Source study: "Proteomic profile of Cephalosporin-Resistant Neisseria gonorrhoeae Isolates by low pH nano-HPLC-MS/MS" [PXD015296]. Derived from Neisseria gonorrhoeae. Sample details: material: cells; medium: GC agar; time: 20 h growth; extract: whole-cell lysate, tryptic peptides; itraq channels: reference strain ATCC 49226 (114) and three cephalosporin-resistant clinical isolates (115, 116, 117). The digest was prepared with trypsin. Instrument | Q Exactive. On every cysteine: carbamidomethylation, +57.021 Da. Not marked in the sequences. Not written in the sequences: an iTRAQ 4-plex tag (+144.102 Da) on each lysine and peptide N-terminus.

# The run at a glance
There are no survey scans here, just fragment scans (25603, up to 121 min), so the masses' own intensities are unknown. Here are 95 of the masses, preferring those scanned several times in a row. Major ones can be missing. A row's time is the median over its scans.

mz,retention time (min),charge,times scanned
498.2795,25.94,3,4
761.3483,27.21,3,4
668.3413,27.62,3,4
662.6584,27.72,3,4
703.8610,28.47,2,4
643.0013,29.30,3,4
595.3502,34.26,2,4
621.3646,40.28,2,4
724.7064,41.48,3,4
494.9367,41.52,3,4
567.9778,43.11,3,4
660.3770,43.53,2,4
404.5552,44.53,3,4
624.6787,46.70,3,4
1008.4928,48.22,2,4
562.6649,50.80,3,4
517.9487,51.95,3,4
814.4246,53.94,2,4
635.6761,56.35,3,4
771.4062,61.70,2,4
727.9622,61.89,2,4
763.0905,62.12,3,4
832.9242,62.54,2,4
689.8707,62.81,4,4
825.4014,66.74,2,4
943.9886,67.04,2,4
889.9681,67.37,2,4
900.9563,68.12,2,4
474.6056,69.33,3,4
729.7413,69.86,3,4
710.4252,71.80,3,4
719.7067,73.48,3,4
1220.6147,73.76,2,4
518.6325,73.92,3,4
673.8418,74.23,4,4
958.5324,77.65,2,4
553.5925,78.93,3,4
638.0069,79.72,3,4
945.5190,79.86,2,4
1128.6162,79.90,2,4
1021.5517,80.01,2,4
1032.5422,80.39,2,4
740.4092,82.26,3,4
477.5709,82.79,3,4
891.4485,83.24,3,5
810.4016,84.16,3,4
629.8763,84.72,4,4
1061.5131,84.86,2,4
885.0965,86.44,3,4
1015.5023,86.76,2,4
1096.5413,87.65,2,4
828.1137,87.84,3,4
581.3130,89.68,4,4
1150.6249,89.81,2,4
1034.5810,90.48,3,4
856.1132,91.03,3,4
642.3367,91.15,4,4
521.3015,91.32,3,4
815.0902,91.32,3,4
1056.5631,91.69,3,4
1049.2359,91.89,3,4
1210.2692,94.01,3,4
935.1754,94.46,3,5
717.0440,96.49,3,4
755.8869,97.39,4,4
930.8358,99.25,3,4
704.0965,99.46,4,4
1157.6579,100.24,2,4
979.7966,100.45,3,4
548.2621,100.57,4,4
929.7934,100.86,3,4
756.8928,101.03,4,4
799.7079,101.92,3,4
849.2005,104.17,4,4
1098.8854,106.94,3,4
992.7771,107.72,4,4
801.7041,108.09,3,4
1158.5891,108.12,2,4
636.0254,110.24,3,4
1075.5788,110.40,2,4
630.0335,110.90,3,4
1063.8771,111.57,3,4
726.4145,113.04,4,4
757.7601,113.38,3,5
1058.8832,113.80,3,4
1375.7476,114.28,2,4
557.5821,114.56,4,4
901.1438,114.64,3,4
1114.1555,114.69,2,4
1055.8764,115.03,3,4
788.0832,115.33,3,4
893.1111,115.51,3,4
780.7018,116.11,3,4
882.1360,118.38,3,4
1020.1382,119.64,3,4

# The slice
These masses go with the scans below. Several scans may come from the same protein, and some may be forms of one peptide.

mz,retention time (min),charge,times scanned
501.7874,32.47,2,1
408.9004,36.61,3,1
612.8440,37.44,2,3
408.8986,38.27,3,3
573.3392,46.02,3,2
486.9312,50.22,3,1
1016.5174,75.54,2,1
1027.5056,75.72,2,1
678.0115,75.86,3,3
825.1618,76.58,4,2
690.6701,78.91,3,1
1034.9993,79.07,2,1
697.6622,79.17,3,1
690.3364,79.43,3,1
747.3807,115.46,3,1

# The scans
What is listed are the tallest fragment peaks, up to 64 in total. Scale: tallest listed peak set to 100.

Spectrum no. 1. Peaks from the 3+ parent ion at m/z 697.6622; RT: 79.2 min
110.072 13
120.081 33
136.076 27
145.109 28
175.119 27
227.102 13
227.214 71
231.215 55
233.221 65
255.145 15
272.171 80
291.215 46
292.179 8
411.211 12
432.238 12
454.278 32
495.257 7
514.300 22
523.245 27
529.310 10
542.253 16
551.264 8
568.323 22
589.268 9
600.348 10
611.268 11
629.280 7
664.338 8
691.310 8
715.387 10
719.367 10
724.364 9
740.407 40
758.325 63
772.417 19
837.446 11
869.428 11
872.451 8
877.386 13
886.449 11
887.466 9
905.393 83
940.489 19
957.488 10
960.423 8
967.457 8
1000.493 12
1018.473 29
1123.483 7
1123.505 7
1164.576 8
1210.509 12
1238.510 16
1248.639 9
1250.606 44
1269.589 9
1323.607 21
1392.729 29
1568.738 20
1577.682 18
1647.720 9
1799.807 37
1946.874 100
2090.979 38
Marked peaks: -
Top candidate: unassigned

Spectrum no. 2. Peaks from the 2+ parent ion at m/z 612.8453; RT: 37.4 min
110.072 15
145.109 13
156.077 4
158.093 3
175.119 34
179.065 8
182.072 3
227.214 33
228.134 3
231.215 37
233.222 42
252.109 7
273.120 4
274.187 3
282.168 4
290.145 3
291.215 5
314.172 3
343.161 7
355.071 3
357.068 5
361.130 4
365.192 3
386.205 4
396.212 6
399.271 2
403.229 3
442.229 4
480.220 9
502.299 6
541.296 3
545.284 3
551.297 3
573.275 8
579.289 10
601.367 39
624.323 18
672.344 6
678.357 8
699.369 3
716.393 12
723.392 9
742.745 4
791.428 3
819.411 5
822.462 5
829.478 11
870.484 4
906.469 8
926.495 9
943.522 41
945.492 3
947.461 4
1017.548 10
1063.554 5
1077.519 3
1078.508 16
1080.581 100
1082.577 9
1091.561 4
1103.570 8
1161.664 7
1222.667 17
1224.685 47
Marked peaks:
175.119  y1+
290.145  y2+
403.229  y3+
502.299  y4+
601.367  y5+
716.393  y6+
829.478  y7+
943.522  y8+
282.168  b1+
396.212  b2+
624.323  b4+
723.392  b5+
822.462  b6+
158.093  y1-NH3+
273.120  y2-NH3+
386.205  y3-NH3+
699.369  y6-NH3+
926.495  y8-NH3+
1224.685  precursor+
314.172  int. DVV
343.161  int. NID
442.229  int. NIDV
110.072  imm H
145.109  whole tag
Top candidate: HNIDVVIDR 99%
Source protein: UvrABC system protein A (uvrA, Q50968)

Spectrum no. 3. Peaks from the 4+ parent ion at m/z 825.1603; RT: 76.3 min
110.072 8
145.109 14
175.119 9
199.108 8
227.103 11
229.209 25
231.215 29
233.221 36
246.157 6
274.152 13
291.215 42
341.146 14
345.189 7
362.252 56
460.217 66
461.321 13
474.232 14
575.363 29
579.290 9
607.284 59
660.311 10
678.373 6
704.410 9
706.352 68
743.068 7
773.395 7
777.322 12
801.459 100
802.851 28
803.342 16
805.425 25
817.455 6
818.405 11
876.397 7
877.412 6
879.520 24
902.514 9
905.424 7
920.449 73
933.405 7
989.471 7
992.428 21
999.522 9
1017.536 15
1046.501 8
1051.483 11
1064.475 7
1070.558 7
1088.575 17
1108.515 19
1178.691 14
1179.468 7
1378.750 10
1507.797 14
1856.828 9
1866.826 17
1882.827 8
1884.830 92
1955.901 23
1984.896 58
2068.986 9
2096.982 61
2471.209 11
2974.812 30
Marked peaks:
291.215  y1+
362.252  y2+
461.321  y3+
575.363  y4+
704.410  y5+
801.459  y6+
902.514  y7+
1017.536  y8+
1088.575  y9+
274.152  b1+
345.189  b2+
460.217  b3+
607.284  b4+
706.352  b5+
805.425  b6+
920.449  b7+
1051.483  b8+
1108.515  b9+
1884.830  b18+
2096.982  b20+
999.522  y8-H2O+
1070.558  y9-H2O+
1866.826  b18-H2O+
246.157  a1+
579.290  a4+
1856.828  a18+
2068.986  a20+
199.108  int. TP
227.103  int. PE
341.146  int. PEN
110.072  imm H
145.109  whole tag
Top candidate: EADFVVDMGPGAGEHGGNVLIADTPENVAK 99%
Source protein: UvrABC system protein A (uvrA, Q50968)

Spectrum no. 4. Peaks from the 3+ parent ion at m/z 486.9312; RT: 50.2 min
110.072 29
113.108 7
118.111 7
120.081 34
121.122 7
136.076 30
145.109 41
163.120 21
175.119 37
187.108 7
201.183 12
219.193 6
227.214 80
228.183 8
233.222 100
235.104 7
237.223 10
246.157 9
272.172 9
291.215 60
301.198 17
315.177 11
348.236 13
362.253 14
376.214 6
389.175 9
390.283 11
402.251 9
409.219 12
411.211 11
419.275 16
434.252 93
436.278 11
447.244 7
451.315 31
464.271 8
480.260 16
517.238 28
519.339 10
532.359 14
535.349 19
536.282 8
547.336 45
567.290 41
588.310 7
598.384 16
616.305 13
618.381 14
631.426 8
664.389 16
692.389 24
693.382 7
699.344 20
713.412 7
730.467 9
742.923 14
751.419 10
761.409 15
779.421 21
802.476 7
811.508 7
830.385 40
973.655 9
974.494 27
Marked peaks:
175.119  y1+
246.157  y2+
409.219  y3+
480.260  y4+
567.290  y5+
464.271  b2+
692.389  b4+
779.421  b5+
447.244  b2-NH3+
761.409  b5-H2O+
436.278  a2+
535.349  a3+
664.389  a4+
751.419  a5+
136.076  imm Y
145.109  whole tag
Top candidate: RYVESLSAYAR 99%
Source protein: UvrABC system protein A (uvrA, Q50968)

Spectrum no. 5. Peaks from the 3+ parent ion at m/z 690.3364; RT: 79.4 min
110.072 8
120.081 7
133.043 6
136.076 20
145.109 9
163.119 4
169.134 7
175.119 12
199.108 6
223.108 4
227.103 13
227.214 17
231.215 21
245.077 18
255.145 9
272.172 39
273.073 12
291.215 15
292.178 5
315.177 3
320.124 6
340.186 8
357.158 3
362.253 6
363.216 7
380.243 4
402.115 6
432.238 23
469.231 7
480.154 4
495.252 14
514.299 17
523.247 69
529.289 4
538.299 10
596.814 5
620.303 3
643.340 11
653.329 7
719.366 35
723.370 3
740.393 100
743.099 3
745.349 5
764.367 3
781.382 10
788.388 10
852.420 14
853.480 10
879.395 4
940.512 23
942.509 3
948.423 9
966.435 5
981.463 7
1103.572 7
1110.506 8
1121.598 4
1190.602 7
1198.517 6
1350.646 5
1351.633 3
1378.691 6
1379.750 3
Marked peaks:
175.119  y1+
272.172  y2+
514.299  y4+
643.340  y5+
740.393  y6+
853.480  y7+
940.512  y8+
1103.572  y9+
1190.602  y10+
1350.646  y11+
292.178  b1+
363.216  b2+
523.247  b3+
620.303  b4+
719.366  b5+
879.395  b6+
966.435  b7+
255.145  y2-NH3+
723.370  y6-NH3+
948.423  b7-H2O+
1198.517  b9-H2O+
495.252  a3+
199.108  int. PE-CO
227.103  int. PE
340.186  int. LPE
357.158  int. CPV
469.231  int. PELE
120.081  imm F
133.043  imm C(cam)
136.076  imm Y
145.109  whole tag
Top candidate: FACPVCSYSLPELEPR 99%
Source protein: UvrABC system protein A (uvrA, Q50968)

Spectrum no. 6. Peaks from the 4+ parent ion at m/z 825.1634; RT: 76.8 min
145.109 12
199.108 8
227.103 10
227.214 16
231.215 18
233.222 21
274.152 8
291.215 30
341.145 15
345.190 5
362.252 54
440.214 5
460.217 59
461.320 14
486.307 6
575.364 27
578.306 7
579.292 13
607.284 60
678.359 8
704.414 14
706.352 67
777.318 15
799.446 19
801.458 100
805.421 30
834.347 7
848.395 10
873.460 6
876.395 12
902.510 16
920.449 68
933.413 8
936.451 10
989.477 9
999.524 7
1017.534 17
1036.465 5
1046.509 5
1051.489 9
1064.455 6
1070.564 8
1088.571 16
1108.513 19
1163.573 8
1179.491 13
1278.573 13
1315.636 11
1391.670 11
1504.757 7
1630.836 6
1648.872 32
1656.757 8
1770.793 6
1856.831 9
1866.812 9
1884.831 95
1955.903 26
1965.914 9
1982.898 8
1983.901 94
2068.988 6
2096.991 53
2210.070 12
The same precursor as scan 3. Recurring here: that scan's y1+, y2+, y3+, y4+, y6+, y7+, y8+ and y9+.
Marked peaks:
291.215  y1+
362.252  y2+
461.320  y3+
575.364  y4+
801.458  y6+
902.510  y7+
1017.534  y8+
1088.571  y9+
274.152  b1+
345.190  b2+
460.217  b3+
607.284  b4+
706.352  b5+
805.421  b6+
920.449  b7+
1051.489  b8+
1108.513  b9+
1656.757  b15+
1770.793  b17+
1884.831  b18+
1983.901  b19+
2096.991  b20+
2210.070  b21+
999.524  y8-H2O+
1070.564  y9-H2O+
1866.812  b18-H2O+
579.292  a4+
678.359  a5+
1856.831  a18+
1955.903  a19+
2068.988  a20+
199.108  int. TP
227.103  int. PE
341.145  int. PEN
440.214  int. PENV
145.109  whole tag
Top candidate: EADFVVDMGPGAGEHGGNVLIADTPENVAK 99%
Source protein: UvrABC system protein A (uvrA, Q50968)

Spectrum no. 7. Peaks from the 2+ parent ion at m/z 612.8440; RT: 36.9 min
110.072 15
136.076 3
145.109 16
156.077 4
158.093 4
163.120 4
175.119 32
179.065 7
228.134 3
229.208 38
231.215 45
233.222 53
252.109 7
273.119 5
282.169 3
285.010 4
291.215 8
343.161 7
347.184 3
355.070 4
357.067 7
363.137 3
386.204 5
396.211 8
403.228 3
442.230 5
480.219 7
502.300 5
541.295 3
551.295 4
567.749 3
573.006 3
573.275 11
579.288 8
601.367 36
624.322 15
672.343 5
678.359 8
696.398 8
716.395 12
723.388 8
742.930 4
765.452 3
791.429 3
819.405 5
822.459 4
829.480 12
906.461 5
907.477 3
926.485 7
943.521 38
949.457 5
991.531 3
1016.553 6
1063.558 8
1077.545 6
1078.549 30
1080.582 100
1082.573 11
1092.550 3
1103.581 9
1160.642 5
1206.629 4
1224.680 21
Same precursor as scan 2. The peaks in common include scan 2's b6+, y1+, y3+, y4+, y5+, y6+, y7+ and y8+.
Marked peaks:
175.119  y1+
403.228  y3+
502.300  y4+
601.367  y5+
716.395  y6+
829.480  y7+
943.521  y8+
282.169  b1+
396.211  b2+
624.322  b4+
723.388  b5+
822.459  b6+
158.093  y1-NH3+
273.119  y2-NH3+
386.204  y3-NH3+
1224.680  precursor+
343.161  int. NID
442.230  int. NIDV
110.072  imm H
145.109  whole tag
Top candidate: HNIDVVIDR 99%
Source protein: UvrABC system protein A (uvrA, Q50968)

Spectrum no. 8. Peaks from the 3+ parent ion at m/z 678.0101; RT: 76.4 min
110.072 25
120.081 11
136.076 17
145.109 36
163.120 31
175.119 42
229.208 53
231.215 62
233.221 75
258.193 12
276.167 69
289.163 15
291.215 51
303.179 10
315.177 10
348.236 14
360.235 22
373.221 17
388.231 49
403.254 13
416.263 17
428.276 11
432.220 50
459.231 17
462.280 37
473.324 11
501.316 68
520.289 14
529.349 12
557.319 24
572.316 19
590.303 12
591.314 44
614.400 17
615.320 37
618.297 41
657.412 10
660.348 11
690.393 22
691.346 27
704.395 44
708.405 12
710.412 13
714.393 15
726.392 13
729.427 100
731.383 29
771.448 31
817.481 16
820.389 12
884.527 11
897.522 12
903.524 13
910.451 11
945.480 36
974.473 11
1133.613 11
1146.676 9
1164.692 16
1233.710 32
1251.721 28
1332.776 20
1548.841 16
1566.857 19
Marked peaks:
291.215  y1+
348.236  y2+
462.280  y4+
691.346  y7+
820.389  y8+
459.231  y9++
974.473  y10+
432.220  b3+
618.297  b4+
731.383  b5+
945.480  b7+
388.231  y3-NH3+
590.303  a4+
145.109  whole tag
Top candidate: TADWIVDLGPEGGDGGGK 99%
Source protein: UvrABC system protein A (uvrA, Q50968)
Looks chimeric with: GSVLIDPATNTLIVTDTR (3+, m/z 677.38): y1+ 175.119, y2+ 276.167, b2+ 289.163, b4+ 501.316, b5+ 614.400, y6+ 704.395, b6+ 729.427, y7+ 817.481, b8+ 897.522, y10+ 1133.613

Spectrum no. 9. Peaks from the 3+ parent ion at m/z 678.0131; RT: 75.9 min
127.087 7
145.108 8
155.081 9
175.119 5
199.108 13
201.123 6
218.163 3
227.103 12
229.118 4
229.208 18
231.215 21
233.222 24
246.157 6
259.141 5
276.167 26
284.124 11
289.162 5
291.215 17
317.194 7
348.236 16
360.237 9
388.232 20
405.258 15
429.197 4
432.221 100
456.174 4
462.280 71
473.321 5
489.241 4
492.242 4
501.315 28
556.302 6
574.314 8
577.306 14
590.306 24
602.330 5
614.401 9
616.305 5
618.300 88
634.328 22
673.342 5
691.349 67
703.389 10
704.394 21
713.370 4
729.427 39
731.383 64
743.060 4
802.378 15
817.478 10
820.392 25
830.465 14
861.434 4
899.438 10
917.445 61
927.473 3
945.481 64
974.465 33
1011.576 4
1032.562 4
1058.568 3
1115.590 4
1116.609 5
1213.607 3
Same precursor as scan 8. The peaks in common include scan 8's b5+, b7+, y1+, y2+, y4+, y7+, y8+ and y10+.
Marked peaks:
291.215  y1+
348.236  y2+
405.258  y3+
462.280  y4+
577.306  y5+
634.328  y6+
691.349  y7+
820.392  y8+
917.445  y9+
974.465  y10+
246.157  b1+
317.194  b2+
432.221  b3+
618.300  b4+
731.383  b5+
945.481  b7+
1058.568  b8+
1115.590  b9+
388.232  y3-NH3+
673.342  y7-H2O+
802.378  y8-H2O+
899.438  y9-H2O+
713.370  b5-H2O+
927.473  b7-H2O+
218.163  a1+
590.306  a4+
703.389  a5+
127.087  int. GP-CO
155.081  int. GP
199.108  int. PE-CO
201.123  int. DL-CO
227.103  int. PE
229.118  int. DL
284.124  int. GPE
456.174  int. PEGGD
145.108  whole tag
Top candidate: TADWIVDLGPEGGDGGGK 99%
Source protein: UvrABC system protein A (uvrA, Q50968)
Looks chimeric with: GSVLIDPATNTLIVTDTR (3+, m/z 677.38): y1+ 175.119, y2+ 276.167, b2+ 289.162, y4+ 492.242, b4+ 501.315, b5+ 614.401, y6+ 704.394, b6+ 729.427, y7+ 817.478, y9+ 1032.562

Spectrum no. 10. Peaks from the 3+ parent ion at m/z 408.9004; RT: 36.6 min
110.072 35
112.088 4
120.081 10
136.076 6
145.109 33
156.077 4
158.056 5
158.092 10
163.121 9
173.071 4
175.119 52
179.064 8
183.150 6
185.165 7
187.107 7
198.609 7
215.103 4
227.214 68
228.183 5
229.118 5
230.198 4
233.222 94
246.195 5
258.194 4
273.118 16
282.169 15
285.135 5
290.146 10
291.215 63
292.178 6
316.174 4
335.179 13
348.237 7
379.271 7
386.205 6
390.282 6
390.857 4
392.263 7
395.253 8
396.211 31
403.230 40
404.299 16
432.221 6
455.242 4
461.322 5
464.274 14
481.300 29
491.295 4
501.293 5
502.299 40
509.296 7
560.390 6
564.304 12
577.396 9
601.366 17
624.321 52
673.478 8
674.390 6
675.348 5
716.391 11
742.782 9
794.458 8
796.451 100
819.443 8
Same neutral mass as scan 2, at another charge. Shared peaks include scan 2's b2+, b4+, y1+, y2+, y3+, y4+, y5+ and y6+.
Marked peaks:
175.119  y1+
290.146  y2+
403.230  y3+
502.299  y4+
601.366  y5+
716.391  y6+
282.169  b1+
396.211  b2+
198.609  b2++
509.296  b3+
624.321  b4+
158.092  y1-NH3+
273.118  y2-NH3+
386.205  y3-NH3+
292.178  y5-H2O++
481.300  a3+
110.072  imm H
112.088  imm R-NH3
145.109  whole tag
Top candidate: HNIDVVIDR 99%
Source protein: UvrABC system protein A (uvrA, Q50968)

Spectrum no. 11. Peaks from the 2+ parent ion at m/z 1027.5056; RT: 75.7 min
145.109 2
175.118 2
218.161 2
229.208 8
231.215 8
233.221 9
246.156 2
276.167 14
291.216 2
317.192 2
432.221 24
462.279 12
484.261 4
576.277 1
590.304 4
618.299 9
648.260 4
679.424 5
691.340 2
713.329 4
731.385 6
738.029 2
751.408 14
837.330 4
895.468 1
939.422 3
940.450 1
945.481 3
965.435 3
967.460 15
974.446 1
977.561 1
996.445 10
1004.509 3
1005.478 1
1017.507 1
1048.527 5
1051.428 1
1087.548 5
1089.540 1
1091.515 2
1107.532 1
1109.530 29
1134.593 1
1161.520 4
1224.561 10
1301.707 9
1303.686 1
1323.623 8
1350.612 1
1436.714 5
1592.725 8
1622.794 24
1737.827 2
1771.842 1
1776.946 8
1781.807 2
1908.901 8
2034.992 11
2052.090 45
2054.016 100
Relative to scan 9, this peptide measures about 21.98 Da heavier. Shared peaks include scan 9's b2+, b3+, b4+, b5+, b7+, y1+, y4+ and y7+. Moved by the same mass: scan 9's y9+ to 939.422, y10+ to 996.445.
Marked peaks:
291.216  y1+
462.279  y4+
691.340  y7+
939.422  y9+
996.445  y10+
1109.530  y11+
1224.561  y12+
1323.623  y13+
1436.714  y14+
1622.794  y15+
1737.827  y16+
246.156  b1+
317.192  b2+
432.221  b3+
618.299  b4+
731.385  b5+
945.481  b7+
1592.725  b14+
1091.515  y11-H2O+
218.161  a1+
590.304  a4+
145.109  whole tag
Top candidate: TADWIVDLGPEGGDGGGK, carrying a sodium ion in place of a proton (+21.982 Da) at an undetermined site 90%
Source protein: UvrABC system protein A (uvrA, Q50968)

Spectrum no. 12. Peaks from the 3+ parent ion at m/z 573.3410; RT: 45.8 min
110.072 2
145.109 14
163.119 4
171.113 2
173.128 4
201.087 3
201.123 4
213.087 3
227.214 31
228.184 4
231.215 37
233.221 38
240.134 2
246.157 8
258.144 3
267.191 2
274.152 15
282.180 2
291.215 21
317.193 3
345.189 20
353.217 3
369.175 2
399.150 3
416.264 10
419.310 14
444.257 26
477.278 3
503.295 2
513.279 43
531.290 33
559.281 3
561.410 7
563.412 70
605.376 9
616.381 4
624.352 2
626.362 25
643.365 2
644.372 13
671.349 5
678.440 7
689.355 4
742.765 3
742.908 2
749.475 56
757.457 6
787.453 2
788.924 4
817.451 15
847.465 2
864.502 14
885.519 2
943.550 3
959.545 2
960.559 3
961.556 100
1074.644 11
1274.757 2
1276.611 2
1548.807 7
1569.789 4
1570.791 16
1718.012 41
Marked peaks:
291.215  y1+
563.412  y2+
678.440  y3+
749.475  y4+
864.502  y5+
961.556  y6+
1074.644  y7+
1274.757  y9+
274.152  b1+
345.189  b2+
444.257  b3+
531.290  b4+
644.372  b5+
757.457  b6+
943.550  y6-H2O+
513.279  b4-H2O+
626.362  b5-H2O+
246.157  a1+
317.193  a2+
416.264  a3+
503.295  a4+
616.381  a5+
1718.012  precursor+
171.113  int. AV
173.128  int. SL-CO
201.123  int. SL
213.087  int. PD
240.134  int. AVS-H2O
258.144  int. AVS
399.150  int. PDAD
671.349  int. PDADK
145.109  whole tag
Top candidate: EAVSLLPDADKK 99%
Source protein: Poly-isoprenyl transferase (crtM, A0AB74E7Q5)

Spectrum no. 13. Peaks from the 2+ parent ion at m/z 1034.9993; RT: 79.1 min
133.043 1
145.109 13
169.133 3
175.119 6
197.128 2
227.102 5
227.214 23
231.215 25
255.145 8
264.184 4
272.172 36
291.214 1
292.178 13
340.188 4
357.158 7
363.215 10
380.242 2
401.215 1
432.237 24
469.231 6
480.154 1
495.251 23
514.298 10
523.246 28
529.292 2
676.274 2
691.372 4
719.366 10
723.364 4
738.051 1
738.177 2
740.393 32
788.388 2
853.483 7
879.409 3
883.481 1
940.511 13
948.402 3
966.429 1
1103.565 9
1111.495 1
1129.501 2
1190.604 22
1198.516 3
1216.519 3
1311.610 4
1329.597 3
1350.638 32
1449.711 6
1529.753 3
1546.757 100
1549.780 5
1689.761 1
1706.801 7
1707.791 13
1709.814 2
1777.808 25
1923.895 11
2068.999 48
Same neutral mass as scan 5, at another charge and at about the same time. Shared peaks include scan 5's y2+, y4+, y6+, y7+, y8+, y9+, y10+ and y11+.
Marked peaks:
175.119  y1+
272.172  y2+
401.215  y3+
514.298  y4+
740.393  y6+
853.483  y7+
940.511  y8+
1103.565  y9+
1190.604  y10+
1350.638  y11+
1449.711  y12+
1546.757  y13+
1706.801  y14+
1777.808  y15+
292.178  b1+
363.215  b2+
523.246  b3+
719.366  b5+
966.429  b7+
1129.501  b8+
1216.519  b9+
1329.597  b10+
255.145  y2-NH3+
723.364  y6-NH3+
1689.761  y14-NH3+
1111.495  b8-H2O+
1198.516  b9-H2O+
1311.610  b10-H2O+
264.184  a1+
495.251  a3+
691.372  a5+
2068.999  precursor+
169.133  int. PV-CO
197.128  int. PV
227.102  int. PE
340.188  int. LPE
357.158  int. CPV
469.231  int. PELE
133.043  imm C(cam)
145.109  whole tag
1707.791  y14+ isotope
Top candidate: FACPVCSYSLPELEPR 99%
Source protein: UvrABC system protein A (uvrA, Q50968)

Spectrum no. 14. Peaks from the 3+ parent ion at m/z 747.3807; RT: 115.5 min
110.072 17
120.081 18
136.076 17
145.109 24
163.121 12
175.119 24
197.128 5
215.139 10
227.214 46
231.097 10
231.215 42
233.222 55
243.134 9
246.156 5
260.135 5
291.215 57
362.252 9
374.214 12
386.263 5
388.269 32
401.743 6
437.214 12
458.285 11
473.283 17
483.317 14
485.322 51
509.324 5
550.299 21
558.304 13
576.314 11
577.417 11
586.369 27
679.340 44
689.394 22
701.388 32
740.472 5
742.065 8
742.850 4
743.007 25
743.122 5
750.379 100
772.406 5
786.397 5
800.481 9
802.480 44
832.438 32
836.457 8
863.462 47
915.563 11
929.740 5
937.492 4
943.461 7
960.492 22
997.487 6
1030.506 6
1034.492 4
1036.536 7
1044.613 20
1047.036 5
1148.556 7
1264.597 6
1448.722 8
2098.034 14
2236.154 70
Marked peaks:
175.119  y1+
246.156  y2+
374.214  y3+
473.283  y4+
586.369  y5+
701.388  y6+
832.438  y7+
960.492  y8+
1148.556  y10+
437.214  b2+
550.299  b3+
679.340  b4+
750.379  b5+
863.462  b6+
943.461  y8-NH3+
136.076  imm Y
145.109  whole tag
Top candidate: YELEALIDGMQMDLVQAR selected as M+1 99%
Source protein: Poly-isoprenyl transferase (crtM, A0AB74E7Q5)

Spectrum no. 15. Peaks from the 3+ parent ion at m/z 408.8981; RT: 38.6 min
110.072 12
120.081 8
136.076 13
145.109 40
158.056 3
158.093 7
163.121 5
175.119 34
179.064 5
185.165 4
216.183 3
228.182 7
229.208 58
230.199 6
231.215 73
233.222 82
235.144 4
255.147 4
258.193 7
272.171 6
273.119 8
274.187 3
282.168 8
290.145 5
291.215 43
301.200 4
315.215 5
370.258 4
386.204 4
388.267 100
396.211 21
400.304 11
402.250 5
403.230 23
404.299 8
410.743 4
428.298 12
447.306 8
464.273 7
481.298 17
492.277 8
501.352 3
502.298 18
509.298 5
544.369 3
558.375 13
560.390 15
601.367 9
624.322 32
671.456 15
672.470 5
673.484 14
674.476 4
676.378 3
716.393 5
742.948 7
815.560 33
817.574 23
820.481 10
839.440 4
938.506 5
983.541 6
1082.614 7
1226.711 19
Same neutral mass as scan 7, at another charge, but 2 min later. The peaks in common include that scan's b1+, b2+, b4+, y1+, y3+, y4+, y5+ and y6+.
Marked peaks:
175.119  y1+
290.145  y2+
403.230  y3+
502.298  y4+
601.367  y5+
716.393  y6+
282.168  b1+
396.211  b2+
509.298  b3+
624.322  b4+
158.093  y1-NH3+
273.119  y2-NH3+
386.204  y3-NH3+
481.298  a3+
110.072  imm H
145.109  whole tag
Top candidate: HNIDVVIDR 99%
Source protein: UvrABC system protein A (uvrA, Q50968)

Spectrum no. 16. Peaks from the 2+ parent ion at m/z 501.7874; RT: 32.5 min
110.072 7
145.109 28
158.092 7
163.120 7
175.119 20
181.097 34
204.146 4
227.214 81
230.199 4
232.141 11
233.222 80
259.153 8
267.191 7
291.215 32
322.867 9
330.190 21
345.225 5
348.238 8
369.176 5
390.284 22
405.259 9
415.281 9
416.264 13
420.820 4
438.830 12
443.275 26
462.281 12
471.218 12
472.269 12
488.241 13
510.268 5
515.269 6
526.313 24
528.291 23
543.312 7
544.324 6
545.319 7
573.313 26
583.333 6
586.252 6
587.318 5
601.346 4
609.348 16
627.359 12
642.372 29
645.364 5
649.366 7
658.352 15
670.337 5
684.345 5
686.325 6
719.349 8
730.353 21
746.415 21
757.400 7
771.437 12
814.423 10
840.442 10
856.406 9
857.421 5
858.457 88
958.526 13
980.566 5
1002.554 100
Marked peaks:
175.119  y1+
488.241  y4+
587.318  y5+
658.352  y6+
771.437  y7+
232.141  b1+
345.225  b2+
416.264  b3+
158.092  y1-NH3+
471.218  y4-NH3+
204.146  a1+
145.109  whole tag
Top candidate: SIAVPSER 90%
Source protein: UvrABC system protein A (uvrA, Q50968)

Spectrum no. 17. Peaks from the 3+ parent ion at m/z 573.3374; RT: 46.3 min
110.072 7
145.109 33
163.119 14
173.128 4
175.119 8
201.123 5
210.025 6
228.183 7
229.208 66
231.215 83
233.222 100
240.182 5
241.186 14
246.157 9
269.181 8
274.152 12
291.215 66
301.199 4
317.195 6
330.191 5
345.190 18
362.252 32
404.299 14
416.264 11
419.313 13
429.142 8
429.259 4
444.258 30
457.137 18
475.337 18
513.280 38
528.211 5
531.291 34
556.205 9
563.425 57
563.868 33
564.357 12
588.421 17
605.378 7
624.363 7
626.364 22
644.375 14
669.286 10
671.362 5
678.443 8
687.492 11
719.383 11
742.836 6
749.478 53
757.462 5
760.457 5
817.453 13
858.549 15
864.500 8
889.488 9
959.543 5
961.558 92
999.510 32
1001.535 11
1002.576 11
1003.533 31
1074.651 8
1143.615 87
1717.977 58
Same precursor as scan 12. Shared peaks include that scan's b5+, b6+, y1+, y3+, y4+, y5+, y6+ and y7+.
Marked peaks:
291.215  y1+
678.443  y3+
749.478  y4+
864.500  y5+
961.558  y6+
1074.651  y7+
274.152  b1+
345.190  b2+
444.258  b3+
531.291  b4+
644.375  b5+
757.462  b6+
513.280  b4-H2O+
626.364  b5-H2O+
246.157  a1+
317.195  a2+
416.264  a3+
145.109  whole tag
Top candidate: EAVSLLPDADKK 99%
Source protein: Poly-isoprenyl transferase (crtM, A0AB74E7Q5)

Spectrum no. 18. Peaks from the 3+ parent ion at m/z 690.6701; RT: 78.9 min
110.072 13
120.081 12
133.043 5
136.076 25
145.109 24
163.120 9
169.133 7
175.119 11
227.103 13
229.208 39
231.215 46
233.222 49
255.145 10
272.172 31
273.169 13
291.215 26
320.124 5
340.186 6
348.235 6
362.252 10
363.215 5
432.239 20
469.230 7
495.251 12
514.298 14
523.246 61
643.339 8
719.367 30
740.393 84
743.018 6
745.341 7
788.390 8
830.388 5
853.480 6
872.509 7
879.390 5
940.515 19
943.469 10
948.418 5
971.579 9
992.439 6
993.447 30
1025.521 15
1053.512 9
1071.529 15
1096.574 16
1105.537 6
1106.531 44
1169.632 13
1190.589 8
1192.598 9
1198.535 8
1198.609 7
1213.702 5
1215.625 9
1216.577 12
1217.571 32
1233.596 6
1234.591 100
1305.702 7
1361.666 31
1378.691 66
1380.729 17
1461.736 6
Marked peaks:
175.119  y1+
272.172  y2+
514.298  y4+
643.339  y5+
740.393  y6+
853.480  y7+
940.515  y8+
363.215  b2+
523.246  b3+
719.367  b5+
879.390  b6+
255.145  y2-NH3+
948.418  b7-H2O+
495.251  a3+
340.186  int. LPE
469.230  int. PELE
120.081  imm F
133.043  imm C(cam)
136.076  imm Y
145.109  whole tag
Top candidate: FACPVCSYSLPELEPR selected as M+1 99%
Source protein: UvrABC system protein A (uvrA, Q50968)

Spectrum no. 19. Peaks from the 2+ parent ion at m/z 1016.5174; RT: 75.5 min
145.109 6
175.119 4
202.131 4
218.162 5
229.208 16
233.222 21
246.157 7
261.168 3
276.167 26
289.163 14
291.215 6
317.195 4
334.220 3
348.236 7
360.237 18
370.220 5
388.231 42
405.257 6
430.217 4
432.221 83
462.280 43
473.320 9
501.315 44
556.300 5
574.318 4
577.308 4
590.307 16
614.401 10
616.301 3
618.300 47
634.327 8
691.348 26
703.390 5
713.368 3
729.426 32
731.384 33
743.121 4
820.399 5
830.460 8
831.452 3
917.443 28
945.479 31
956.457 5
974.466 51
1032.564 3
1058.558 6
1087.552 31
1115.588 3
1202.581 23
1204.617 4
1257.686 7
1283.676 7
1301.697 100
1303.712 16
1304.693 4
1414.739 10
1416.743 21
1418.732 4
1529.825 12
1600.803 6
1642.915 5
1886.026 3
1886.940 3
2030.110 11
Same neutral mass as scan 9, at another charge and at about the same time. The peaks in common include scan 9's y3+, y4+, y5+, y6+, y7+, y8+, y9+ and y10+.
Marked peaks:
291.215  y1+
348.236  y2+
405.257  y3+
462.280  y4+
577.308  y5+
634.327  y6+
691.348  y7+
820.399  y8+
917.443  y9+
974.466  y10+
1087.552  y11+
1202.581  y12+
1414.739  y14+
1600.803  y15+
246.157  b1+
317.195  b2+
432.221  b3+
618.300  b4+
731.384  b5+
830.460  b6+
945.479  b7+
1058.558  b8+
1115.588  b9+
388.231  y3-NH3+
956.457  y10-H2O+
713.368  b5-H2O+
218.162  a1+
590.307  a4+
703.390  a5+
145.109  whole tag
Top candidate: TADWIVDLGPEGGDGGGK 99%
Source protein: UvrABC system protein A (uvrA, Q50968)

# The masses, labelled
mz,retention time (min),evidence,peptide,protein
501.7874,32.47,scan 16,SIAVPSER,uvrA
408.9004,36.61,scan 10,HNIDVVIDR,uvrA
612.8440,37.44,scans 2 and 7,HNIDVVIDR,uvrA
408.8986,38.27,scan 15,HNIDVVIDR,uvrA
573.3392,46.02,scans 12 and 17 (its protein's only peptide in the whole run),EAVSLLPDADKK,crtM (rests on one peptide)
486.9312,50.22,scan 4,RYVESLSAYAR,uvrA
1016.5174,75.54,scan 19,TADWIVDLGPEGGDGGGK,uvrA
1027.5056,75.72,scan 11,TADWIVDLGPEGGDGGGK with a sodium ion in place of a proton (+21.982 Da); the site is not settled,uvrA
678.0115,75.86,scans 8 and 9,TADWIVDLGPEGGDGGGK,uvrA
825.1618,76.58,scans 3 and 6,EADFVVDMGPGAGEHGGNVLIADTPENVAK,uvrA
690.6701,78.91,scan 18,FACPVCSYSLPELEPR selected as M+1,uvrA
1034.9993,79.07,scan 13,FACPVCSYSLPELEPR,uvrA
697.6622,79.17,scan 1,unknown,-
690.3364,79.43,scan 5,FACPVCSYSLPELEPR,uvrA
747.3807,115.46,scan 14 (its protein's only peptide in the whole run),YELEALIDGMQMDLVQAR selected as M+1,crtM (rests on one peptide)

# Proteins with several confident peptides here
- Scans 2, 3, 4, 5, 6, 7, 8, 9, 10, 11, 13, 15, 16, 18 and 19: 6 peptides of UvrABC system protein A (uvrA, Q50968). These scans cover residues 63-73, 209-217, 260-275, 562-591, 606-613 and 905-922 of its 950 residues.
- Scans 12, 14 and 17: 2 peptides of Poly-isoprenyl transferase (crtM, A0AB74E7Q5). These scans cover residues 96-113 and 218-229 of its 290 residues.